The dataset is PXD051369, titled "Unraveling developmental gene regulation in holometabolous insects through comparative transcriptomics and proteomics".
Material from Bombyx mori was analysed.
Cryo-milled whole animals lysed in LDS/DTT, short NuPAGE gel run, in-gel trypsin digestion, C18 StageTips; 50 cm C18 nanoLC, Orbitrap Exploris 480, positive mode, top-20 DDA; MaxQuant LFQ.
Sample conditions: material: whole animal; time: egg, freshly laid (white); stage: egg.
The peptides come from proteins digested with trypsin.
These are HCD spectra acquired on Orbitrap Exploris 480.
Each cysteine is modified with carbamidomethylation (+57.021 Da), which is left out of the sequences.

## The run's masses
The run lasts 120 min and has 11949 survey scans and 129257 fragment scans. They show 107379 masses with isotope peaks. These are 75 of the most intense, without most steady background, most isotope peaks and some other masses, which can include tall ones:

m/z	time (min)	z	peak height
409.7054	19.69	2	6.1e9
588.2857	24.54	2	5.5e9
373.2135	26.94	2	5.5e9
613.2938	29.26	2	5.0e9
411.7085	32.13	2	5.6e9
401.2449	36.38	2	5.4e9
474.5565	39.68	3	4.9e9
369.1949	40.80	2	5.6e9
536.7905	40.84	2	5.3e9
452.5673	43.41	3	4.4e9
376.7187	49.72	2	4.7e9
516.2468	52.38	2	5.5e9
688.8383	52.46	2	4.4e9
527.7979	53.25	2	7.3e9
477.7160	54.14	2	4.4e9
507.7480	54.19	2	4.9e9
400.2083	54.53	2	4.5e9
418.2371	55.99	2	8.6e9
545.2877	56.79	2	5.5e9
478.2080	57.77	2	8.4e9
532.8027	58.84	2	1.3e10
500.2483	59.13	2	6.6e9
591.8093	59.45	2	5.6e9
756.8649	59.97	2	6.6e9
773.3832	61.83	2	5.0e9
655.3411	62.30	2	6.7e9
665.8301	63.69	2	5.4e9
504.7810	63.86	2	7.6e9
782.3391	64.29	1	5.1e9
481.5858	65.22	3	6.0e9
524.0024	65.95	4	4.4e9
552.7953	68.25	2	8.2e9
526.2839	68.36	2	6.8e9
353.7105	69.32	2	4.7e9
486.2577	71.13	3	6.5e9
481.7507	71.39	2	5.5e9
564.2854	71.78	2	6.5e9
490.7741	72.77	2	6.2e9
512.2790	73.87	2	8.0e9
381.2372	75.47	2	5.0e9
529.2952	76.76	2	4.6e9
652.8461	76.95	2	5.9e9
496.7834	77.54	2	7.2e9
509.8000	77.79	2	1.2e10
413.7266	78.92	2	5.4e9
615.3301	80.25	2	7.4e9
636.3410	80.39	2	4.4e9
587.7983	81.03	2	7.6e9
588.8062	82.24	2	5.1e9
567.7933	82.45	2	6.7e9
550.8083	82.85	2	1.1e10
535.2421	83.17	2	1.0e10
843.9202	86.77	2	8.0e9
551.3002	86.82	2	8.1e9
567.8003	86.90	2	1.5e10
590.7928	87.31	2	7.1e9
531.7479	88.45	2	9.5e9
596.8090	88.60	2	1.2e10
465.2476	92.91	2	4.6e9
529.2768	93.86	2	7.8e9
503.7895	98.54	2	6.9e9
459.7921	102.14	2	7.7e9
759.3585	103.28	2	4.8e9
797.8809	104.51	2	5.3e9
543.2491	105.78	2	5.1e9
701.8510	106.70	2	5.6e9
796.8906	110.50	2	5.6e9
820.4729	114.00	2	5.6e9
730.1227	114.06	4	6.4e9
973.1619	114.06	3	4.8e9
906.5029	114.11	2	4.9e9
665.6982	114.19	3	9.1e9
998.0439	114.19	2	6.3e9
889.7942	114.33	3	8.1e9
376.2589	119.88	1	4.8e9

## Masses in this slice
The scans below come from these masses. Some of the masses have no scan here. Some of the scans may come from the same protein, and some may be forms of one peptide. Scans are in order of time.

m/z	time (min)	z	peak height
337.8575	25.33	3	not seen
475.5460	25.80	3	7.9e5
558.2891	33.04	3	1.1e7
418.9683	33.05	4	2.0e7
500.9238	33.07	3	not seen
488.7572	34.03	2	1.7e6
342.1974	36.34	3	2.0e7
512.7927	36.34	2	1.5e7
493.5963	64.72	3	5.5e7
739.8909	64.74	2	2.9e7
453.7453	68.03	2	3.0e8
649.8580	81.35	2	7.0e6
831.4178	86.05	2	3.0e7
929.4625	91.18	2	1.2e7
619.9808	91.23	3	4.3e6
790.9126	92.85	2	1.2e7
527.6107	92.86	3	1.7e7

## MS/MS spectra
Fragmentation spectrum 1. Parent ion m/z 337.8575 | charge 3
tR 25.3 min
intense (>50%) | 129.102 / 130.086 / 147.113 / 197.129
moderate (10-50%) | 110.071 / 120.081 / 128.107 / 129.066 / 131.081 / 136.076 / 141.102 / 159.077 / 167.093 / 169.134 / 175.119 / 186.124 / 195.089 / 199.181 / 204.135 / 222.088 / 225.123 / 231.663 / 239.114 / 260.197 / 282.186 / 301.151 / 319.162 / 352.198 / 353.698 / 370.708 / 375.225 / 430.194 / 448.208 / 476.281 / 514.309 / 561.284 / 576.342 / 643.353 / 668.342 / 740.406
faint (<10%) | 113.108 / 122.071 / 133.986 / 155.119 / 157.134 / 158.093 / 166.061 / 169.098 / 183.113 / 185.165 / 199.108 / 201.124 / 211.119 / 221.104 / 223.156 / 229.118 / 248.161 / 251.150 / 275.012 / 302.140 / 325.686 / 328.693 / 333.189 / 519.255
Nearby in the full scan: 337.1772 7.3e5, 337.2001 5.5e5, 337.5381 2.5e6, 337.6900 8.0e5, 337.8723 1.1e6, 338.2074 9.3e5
Suggested sequence: SALPENRPK, 85%
Protein: Elongation factor-like 1 (A0A8R2C7Q5)
Peak annotations:
ion	m/z
y1-H2O	129.102
y1-NH3	130.086
a2	131.081
y1	147.113
b2	159.077
y6²⁺	370.708
y4	514.309
y5	643.353
y6	740.406

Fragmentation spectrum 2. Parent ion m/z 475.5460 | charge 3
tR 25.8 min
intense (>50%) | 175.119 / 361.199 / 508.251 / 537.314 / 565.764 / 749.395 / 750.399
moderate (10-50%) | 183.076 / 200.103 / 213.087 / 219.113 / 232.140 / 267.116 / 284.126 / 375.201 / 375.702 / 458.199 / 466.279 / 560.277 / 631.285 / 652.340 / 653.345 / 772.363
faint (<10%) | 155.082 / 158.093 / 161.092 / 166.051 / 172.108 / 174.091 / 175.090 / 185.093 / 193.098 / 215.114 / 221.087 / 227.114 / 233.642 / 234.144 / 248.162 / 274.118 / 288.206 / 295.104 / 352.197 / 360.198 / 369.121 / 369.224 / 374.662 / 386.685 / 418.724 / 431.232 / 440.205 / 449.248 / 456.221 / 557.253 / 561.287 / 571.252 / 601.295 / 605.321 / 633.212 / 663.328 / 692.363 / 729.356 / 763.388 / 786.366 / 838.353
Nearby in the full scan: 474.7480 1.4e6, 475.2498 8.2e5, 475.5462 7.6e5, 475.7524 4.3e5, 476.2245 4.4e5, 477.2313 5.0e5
Suggested sequence: YMDSRPDEQQR, 99%
Protein: Elongation factor-like 1 (A0A8R2C7Q5)
Peak annotations:
ion	m/z
y1-NH3	158.093
y1	175.119
a2	267.116
y6²⁺	386.685
y3	431.232
y7-NH3²⁺	456.221
y8²⁺	508.251
y9-NH3²⁺	557.253
y4	560.277
y9²⁺	565.764
y10²⁺	631.285
y6	772.363

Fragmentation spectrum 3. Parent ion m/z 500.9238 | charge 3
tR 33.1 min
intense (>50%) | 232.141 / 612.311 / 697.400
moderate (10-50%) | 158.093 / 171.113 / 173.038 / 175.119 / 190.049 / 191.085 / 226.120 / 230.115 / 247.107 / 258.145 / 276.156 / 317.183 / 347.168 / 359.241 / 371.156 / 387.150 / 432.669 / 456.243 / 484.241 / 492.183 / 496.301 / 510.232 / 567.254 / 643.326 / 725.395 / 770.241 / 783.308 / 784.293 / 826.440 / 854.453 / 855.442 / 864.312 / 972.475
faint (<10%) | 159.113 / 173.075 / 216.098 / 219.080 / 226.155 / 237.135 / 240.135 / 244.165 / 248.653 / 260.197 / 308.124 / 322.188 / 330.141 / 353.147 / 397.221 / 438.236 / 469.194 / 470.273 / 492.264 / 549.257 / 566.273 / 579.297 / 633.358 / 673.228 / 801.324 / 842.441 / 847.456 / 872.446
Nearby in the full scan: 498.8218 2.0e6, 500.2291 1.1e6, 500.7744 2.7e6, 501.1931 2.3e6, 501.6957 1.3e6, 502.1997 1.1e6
Suggested sequence: TPQQAQDVHHALR, 50%
Protein: Triosephosphate isomerase (Tpi, P82204), if the peptide is right
Peak annotations:
ion	m/z
y1-NH3	158.093
a2	171.113
y1	175.119
y4²⁺	248.653
y5²⁺	317.183
y3	359.241
y4	496.301
y10-NH3²⁺	579.297
y5	633.358
y11-NH3²⁺	643.326
y7	847.456

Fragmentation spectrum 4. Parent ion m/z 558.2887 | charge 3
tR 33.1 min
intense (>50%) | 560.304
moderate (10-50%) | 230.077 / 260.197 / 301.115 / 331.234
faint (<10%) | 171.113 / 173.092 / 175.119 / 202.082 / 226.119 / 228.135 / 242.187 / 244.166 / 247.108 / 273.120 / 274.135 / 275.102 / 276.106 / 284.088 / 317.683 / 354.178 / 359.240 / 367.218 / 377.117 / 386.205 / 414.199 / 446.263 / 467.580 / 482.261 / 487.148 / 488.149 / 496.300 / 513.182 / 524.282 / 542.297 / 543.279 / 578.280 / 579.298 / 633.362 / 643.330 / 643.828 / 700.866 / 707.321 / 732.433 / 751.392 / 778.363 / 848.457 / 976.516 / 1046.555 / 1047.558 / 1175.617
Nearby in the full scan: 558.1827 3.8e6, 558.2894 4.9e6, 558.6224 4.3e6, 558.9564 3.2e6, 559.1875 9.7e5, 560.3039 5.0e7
Suggested sequence: TATPQQAQDVHHALR, 90%
Protein: Triosephosphate isomerase (Tpi, P82204)
Peak annotations:
ion	m/z
b2	173.092
y1	175.119
b3	274.135
y3	359.240
y4	496.300
y10-NH3²⁺	579.298
y5	633.362
y11-NH3²⁺	643.330
y11-NH3²⁺ M+1	643.828
y6	732.433
y9	1046.555

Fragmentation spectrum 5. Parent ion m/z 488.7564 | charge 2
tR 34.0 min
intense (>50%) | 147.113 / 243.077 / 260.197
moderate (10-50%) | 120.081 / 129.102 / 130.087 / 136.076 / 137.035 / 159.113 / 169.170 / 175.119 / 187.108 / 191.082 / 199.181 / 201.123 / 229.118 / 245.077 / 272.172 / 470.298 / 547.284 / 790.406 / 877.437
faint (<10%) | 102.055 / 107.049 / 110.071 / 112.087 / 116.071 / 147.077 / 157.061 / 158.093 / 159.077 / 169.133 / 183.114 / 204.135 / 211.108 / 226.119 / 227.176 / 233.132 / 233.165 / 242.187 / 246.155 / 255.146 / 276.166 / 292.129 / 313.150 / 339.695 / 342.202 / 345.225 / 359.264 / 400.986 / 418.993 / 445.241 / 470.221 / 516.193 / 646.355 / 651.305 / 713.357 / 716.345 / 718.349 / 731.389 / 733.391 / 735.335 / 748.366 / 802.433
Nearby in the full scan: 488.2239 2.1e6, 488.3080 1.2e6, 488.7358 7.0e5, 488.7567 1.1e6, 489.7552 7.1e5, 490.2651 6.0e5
Suggested sequence: VSGSVSDAVR, 99%
Protein: Triosephosphate isomerase (Tpi, P82204)
Peak annotations:
ion	m/z
immonium R-NH3	112.087
y1-NH3	158.093
a2	159.113
y1	175.119
b2	187.108
b3-H2O	226.119
b4-H2O	313.150
y3	345.225
y5	547.284
y6	646.355
y7	733.391
y8	790.406
y9	877.437

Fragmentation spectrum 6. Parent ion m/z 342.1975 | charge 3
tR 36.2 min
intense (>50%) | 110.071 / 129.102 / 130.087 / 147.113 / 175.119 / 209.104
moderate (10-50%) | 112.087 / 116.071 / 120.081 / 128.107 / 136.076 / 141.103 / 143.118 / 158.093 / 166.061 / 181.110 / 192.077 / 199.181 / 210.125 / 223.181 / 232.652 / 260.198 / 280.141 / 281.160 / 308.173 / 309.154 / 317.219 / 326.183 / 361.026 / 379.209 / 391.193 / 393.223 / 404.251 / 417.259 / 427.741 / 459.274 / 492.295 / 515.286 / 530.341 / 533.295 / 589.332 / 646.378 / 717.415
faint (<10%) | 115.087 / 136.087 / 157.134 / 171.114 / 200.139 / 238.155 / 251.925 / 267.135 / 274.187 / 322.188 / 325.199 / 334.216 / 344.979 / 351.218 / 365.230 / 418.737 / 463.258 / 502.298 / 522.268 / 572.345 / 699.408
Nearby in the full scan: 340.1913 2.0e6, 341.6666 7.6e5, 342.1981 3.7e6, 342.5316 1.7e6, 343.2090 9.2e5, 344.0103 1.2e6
Suggested sequence: VAHALESGLK, 99%
Protein: Triosephosphate isomerase (Tpi, P82204)
Peak annotations:
ion	m/z
immonium H	110.071
y1-H2O	129.102
y1-NH3	130.087
a2	143.118
y1	147.113
b2	171.114
y2	260.198
AHA internal	280.141
b3	308.173
y3	317.219
HAL internal	322.188
b4	379.209
AHAL internal	393.223
y4	404.251
y8-H2O²⁺	418.737
y8²⁺	427.741
y9²⁺	463.258
b5	492.295
y5-H2O	515.286
y5	533.295
y6	646.378
y7-H2O	699.408
y7	717.415

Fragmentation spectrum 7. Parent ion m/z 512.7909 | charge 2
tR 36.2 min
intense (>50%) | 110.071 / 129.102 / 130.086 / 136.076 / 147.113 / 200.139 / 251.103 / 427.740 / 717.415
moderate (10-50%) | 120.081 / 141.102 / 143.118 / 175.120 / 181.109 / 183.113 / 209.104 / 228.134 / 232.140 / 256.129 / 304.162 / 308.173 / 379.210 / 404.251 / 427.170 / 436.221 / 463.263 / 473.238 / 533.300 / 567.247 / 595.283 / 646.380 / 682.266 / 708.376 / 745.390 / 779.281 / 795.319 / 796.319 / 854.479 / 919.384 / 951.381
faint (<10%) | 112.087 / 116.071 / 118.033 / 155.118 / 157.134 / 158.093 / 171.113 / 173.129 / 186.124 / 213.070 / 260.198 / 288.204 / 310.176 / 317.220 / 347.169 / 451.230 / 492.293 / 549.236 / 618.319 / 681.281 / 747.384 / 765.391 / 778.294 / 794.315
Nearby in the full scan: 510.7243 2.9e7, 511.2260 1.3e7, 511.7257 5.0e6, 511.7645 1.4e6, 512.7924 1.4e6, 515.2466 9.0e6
The same neutral mass as scan 6, in a different charge state and at about the same time. Recurring here: that scan's y2, y3, y4, y5, y6, y7, y8²⁺ and y9²⁺.
Suggested sequence: VAHALESGLK, 99%
Protein: Triosephosphate isomerase (Tpi, P82204)
Peak annotations:
ion	m/z
immonium H	110.071
y1-H2O	129.102
y1-NH3	130.086
a2	143.118
y1	147.113
b2	171.113
AH-CO internal	181.109
AH internal	209.104
y2	260.198
b3	308.173
y3	317.220
b4	379.210
y4	404.251
y8²⁺	427.740
HALE internal	451.230
y9²⁺	463.263
b5	492.293
y5	533.300
y6	646.380
b7	708.376
y7	717.415
b8-H2O	747.384
b8	765.391
y8	854.479

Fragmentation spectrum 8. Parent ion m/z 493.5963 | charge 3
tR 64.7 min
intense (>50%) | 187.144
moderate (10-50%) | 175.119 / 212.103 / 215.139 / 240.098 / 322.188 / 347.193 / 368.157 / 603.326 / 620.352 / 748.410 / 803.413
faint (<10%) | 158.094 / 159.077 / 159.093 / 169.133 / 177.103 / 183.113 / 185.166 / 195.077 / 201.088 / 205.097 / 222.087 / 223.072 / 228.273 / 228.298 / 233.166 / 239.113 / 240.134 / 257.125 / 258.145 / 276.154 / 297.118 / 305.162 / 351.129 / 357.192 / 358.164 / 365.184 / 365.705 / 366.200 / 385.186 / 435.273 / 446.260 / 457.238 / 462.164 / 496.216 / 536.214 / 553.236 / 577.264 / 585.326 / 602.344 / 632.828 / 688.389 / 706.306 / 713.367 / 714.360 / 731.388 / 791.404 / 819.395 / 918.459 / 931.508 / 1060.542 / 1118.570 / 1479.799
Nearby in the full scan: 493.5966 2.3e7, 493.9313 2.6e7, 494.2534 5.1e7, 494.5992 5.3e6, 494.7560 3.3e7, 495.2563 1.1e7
Suggested sequence: TIFGEKDELVAEK, 99%
Protein: Triosephosphate isomerase (Tpi, P82204)
Peak annotations:
ion	m/z
a2	187.144
b2	215.139
y2-H2O	258.145
y2	276.154
y3	347.193
DEL internal	358.164
y4	446.260
y11²⁺	632.828
y6	688.389
b7	791.404
y7	803.413
y8	931.508
y9	1060.542

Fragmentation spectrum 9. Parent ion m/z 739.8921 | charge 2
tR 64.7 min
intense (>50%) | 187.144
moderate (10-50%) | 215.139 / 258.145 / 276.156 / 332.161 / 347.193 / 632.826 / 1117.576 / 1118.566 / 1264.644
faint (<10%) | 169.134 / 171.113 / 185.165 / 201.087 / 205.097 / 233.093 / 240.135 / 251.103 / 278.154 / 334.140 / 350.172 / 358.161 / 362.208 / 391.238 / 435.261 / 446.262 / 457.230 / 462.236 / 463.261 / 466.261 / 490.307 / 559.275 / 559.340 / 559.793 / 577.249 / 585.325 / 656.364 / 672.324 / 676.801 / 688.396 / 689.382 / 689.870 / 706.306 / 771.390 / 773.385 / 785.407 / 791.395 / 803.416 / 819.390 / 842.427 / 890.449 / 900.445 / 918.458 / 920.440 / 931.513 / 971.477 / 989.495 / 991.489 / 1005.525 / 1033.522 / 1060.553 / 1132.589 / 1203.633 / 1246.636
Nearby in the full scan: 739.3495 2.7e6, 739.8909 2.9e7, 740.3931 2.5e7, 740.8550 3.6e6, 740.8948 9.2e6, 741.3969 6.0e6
Same neutral mass as scan 8, in a different charge state and at about the same time. The peaks in common include scan 8's b7, y2, y3, y4, y7, y8, y9 and y11²⁺.
Suggested sequence: TIFGEKDELVAEK, 99%
Protein: Triosephosphate isomerase (Tpi, P82204)
Peak annotations:
ion	m/z
VA internal	171.113
a2	187.144
AE internal	201.087
FG internal	205.097
b2	215.139
y2-H2O	258.145
y2	276.156
FGE internal	334.140
y3	347.193
DEL internal	358.161
b3	362.208
y4	446.262
DELV internal	457.230
FGEK internal	462.236
y8²⁺	466.261
y11²⁺	632.826
b7-H2O	773.385
y7-H2O	785.407
b7	791.395
y7	803.416
b8	920.440
y8	931.513
a9	1005.525
b9	1033.522
y9	1060.553
y10	1117.576
b10	1132.589
b11	1203.633
y11-H2O	1246.636
y11	1264.644

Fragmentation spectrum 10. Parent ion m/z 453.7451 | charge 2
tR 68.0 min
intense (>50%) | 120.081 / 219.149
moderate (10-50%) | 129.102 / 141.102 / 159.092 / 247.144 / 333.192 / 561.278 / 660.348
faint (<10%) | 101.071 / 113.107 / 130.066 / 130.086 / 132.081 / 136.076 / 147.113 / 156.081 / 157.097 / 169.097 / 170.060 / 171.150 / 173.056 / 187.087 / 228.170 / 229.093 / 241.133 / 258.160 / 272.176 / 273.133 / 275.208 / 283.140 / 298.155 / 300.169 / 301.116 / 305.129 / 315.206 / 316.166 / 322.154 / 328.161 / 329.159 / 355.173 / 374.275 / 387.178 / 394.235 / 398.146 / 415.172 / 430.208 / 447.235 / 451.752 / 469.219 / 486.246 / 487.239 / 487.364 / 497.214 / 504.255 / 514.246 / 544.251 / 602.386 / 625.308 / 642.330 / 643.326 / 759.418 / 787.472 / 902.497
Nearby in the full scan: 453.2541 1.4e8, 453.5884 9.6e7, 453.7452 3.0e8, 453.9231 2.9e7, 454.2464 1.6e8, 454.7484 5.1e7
Suggested sequence: FVVGGNWK, 99%
Protein: Triosephosphate isomerase (Tpi, P82204)
Peak annotations:
ion	m/z
immonium F	120.081
y1-H2O	129.102
y1-NH3	130.086
y1	147.113
VG internal	157.097
immonium W	159.092
a2	219.149
GGN internal	229.093
b2	247.144
y2-NH3	316.166
VGGN internal	328.161
y2	333.192
GGNW internal	415.172
y3-NH3	430.208
y3	447.235
y4-H2O	486.246
y4	504.255
y5-NH3	544.251
y5	561.278
y6-NH3	643.326
y6	660.348
y7	759.418

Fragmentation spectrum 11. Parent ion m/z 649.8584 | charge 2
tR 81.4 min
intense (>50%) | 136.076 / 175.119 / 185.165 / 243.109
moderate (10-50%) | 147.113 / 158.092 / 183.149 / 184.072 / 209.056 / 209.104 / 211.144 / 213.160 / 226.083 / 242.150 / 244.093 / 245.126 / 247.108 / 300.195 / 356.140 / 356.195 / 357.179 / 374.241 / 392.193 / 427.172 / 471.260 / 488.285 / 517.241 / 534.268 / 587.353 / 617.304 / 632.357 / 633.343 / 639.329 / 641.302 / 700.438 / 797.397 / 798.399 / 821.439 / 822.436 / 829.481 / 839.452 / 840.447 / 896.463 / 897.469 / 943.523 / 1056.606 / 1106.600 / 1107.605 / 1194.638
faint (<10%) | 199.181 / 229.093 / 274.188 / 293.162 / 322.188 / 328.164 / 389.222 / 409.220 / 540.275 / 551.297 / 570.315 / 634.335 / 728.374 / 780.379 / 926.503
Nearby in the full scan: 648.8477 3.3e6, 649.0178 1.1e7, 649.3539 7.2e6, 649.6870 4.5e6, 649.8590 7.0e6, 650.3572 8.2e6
Suggested sequence: NQINEIVNNLK, 99%
Protein: Triosephosphate isomerase (Tpi, P82204)
Peak annotations:
ion	m/z
y1	147.113
b2-NH3	226.083
b2	243.109
VNN internal	328.164
b3	356.195
INE internal	357.179
y3	374.241
y4-NH3	471.260
y4	488.285
y5	587.353
y6	700.438
y7	829.481
y8-NH3	926.503
y8	943.523
y9	1056.606

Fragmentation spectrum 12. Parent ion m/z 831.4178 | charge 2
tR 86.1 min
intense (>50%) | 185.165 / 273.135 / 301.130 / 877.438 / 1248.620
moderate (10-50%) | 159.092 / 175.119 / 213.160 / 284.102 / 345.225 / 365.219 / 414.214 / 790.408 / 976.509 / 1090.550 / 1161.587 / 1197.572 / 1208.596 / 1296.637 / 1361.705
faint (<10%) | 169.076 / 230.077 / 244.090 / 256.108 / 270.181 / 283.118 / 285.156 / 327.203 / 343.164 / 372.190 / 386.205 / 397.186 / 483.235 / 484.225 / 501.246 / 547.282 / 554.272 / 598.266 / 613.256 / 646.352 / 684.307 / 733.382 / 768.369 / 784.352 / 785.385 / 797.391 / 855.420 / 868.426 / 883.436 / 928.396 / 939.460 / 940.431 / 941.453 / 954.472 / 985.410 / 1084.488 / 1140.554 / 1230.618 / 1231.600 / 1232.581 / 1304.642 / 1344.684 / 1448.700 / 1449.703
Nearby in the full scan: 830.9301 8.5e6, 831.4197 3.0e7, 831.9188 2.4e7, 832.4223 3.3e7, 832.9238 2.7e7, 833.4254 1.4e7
Relative to scan 5, this peptide measures about 685.32 Da heavier. Shared peaks include that scan's y1, y3, y5, y6, y7, y8 and y9.
Suggested sequence: NWLSANVSGSVSDAVR, 99%
Protein: Triosephosphate isomerase (Tpi, P82204)
Peak annotations:
ion	m/z
immonium W	159.092
y1	175.119
a2	273.135
b2-H2O	283.118
b2-NH3	284.102
ANV internal	285.156
b2	301.130
y3	345.225
SANV internal	372.190
LSAN internal	386.205
b3-NH3	397.186
b3	414.214
b4-H2O	483.235
b4-NH3	484.225
b4	501.246
y5	547.282
b5-H2O	554.272
y6	646.352
y7	733.382
b7-NH3	768.369
y8	790.408
y9	877.438
y10	976.509
y11	1090.550
y12	1161.587
y13-H2O	1230.618
y13-NH3	1231.600
y13	1248.620
y14-NH3	1344.684
y14	1361.705
Likely interfering peptide: VIGSPEHYAWGVKAF, charge 2, m/z 830.93; its peaks: b2 213.160, b3 270.181, y3 365.219, b8 883.436, b9 954.472, b10 1140.554, b11 1197.572, b12 1296.637, y11 1304.642, y13 1448.700

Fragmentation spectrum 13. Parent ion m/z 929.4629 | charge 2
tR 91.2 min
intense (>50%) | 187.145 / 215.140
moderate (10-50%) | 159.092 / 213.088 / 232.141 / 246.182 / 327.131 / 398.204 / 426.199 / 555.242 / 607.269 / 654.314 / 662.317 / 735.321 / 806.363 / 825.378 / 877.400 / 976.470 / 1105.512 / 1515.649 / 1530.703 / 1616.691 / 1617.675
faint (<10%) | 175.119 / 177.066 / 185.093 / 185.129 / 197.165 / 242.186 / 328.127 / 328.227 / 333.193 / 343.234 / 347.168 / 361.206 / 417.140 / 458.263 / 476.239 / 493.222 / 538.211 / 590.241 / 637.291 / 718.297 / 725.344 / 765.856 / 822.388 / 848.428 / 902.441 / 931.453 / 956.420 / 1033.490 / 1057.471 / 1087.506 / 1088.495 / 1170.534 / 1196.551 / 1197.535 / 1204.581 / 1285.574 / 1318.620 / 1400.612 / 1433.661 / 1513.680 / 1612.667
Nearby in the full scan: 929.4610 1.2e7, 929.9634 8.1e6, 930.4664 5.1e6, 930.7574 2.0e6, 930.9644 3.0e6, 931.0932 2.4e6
Suggested sequence: TIIPDNVEVAAQNCWK, 99%
Protein: Triosephosphate isomerase (Tpi, P82204)
Peak annotations:
ion	m/z
immonium W	159.092
PD-CO internal	185.093
a2	187.145
PD internal	213.088
b2	215.140
PDN internal	327.131
b3	328.227
y2	333.193
PDNV internal	426.199
y3	493.222
PDNVE internal	555.242
y4-NH3	590.241
y4	607.269
PDNVEV internal	654.314
y5-NH3	718.297
y5	735.321
y13²⁺	765.856
y6	806.363
y7	877.400
y8	976.470
y9-H2O	1087.506
y9-NH3	1088.495
y9	1105.512
y10	1204.581
y11	1318.620
y12	1433.661
y13-NH3	1513.680
y13	1530.703
Likely interfering peptide: KITDDDLTMYWDDVK, charge 2, m/z 929.42; its peaks: b2 242.186, y2 246.182, b3 343.234, y3 361.206, b4 458.263, y4 476.239, y5 662.317, y6 825.378, y7 956.420, b9 1033.490, y8 1057.471, b10 1196.551, y10 1285.574, y11 1400.612, y13 1616.691

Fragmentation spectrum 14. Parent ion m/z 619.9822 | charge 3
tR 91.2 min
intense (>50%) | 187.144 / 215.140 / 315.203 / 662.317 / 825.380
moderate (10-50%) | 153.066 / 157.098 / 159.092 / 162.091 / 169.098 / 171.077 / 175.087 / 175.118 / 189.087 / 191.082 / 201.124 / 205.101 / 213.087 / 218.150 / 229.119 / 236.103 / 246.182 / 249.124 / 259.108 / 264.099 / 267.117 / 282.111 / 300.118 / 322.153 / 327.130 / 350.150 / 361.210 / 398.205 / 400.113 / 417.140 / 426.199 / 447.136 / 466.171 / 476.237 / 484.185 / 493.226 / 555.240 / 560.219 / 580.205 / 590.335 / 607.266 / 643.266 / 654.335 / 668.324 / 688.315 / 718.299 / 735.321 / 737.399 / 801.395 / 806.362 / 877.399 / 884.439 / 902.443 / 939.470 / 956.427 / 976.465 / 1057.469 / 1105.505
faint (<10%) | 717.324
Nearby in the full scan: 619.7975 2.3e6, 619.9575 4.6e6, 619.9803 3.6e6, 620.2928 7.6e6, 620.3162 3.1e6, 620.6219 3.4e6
Same neutral mass as scan 13, in a different charge state and at about the same time. The peaks in common include that scan's b2, y3, y4, y5, y6, y7, y8 and y9.
Suggested sequence: TIIPDNVEVAAQNCWK, 90%
Protein: Triosephosphate isomerase (Tpi, P82204)
Peak annotations:
ion	m/z
immonium W	159.092
a2	187.144
b2	215.140
PDN internal	327.130
PDNV internal	426.199
y3	493.226
PDNVE internal	555.240
y4	607.266
b6	654.335
y12²⁺	717.324
y5-NH3	718.299
y5	735.321
y6	806.362
y7	877.399
y8	976.465
y9	1105.505
Likely interfering peptide: KITDDDLTMYWDDVK, charge 3, m/z 619.96; its peaks: y2 246.182, y3 361.210, y4 476.237, y5 662.317, b6 688.315, b7 801.395, y6 825.380, b8 902.443, y8 1057.469

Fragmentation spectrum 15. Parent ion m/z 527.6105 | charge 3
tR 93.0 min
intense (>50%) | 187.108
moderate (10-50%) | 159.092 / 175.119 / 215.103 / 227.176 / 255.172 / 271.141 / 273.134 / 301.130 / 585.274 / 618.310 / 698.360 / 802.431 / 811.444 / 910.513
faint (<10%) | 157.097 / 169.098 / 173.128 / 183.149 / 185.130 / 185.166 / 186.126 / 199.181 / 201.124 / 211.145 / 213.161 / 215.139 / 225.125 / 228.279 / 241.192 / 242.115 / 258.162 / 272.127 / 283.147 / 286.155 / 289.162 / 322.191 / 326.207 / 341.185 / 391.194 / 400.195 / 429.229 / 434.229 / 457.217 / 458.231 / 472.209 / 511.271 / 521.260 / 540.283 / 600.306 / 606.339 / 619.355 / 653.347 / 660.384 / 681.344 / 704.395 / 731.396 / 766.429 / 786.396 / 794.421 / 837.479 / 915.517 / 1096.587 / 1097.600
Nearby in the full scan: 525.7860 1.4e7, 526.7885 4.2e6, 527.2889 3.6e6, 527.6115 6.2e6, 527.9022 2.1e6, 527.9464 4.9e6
Suggested sequence: DVGVNWVILGHSER, 99%
Protein: Triosephosphate isomerase (Tpi, P82204)
Peak annotations:
ion	m/z
VG internal	157.097
immonium W	159.092
y1	175.119
VI-CO internal	185.166
a2	187.108
IL-CO internal	199.181
VI internal	213.161
b2	215.103
IL internal	227.176
GVN internal	271.141
b3	272.127
NW-CO internal	273.134
y2-H2O	286.155
NW internal	301.130
y3	391.194
VNW internal	400.195
GVNW internal	457.217
y9-NH3²⁺	540.283
y5	585.274
y6	698.360
y7-NH3	794.421
y7	811.444
y8	910.513
y9	1096.587

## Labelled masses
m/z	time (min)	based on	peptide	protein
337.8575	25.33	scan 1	SALPENRPK	Elongation factor-like 1 (A0A8R2C7Q5)
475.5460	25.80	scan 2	YMDSRPDEQQR	Elongation factor-like 1 (A0A8R2C7Q5)
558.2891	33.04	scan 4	TATPQQAQDVHHALR	Tpi
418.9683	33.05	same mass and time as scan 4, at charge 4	TATPQQAQDVHHALR	Tpi
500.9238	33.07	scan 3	TPQQAQDVHHALR (uncertain)	Tpi, if the peptide is right
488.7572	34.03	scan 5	VSGSVSDAVR	Tpi
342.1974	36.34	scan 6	VAHALESGLK	Tpi
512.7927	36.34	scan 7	VAHALESGLK	Tpi
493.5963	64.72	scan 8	TIFGEKDELVAEK	Tpi
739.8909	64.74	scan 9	TIFGEKDELVAEK	Tpi
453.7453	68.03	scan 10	FVVGGNWK	Tpi
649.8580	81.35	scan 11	NQINEIVNNLK	Tpi
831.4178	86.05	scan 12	NWLSANVSGSVSDAVR	Tpi
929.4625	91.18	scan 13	TIIPDNVEVAAQNCWK	Tpi
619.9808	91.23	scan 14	TIIPDNVEVAAQNCWK	Tpi
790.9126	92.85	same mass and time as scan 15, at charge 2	DVGVNWVILGHSER	Tpi
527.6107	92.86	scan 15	DVGVNWVILGHSER	Tpi

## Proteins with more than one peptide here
- Scans 1 and 2: 2 peptides of Elongation factor-like 1 (A0A8R2C7Q5). These scans cover residues 56-66 and 424-432 of its 1062 residues.
- Scans 4, 5, 6, 7, 8, 9, 10, 11, 12, 13, 14 and 15: 9 peptides of Triosephosphate isomerase (Tpi, P82204). These scans cover residues 5-12, 18-28, 52-67, 84-97, 99-121 and 175-205 of its 248 residues. Scan 3 may belong here too.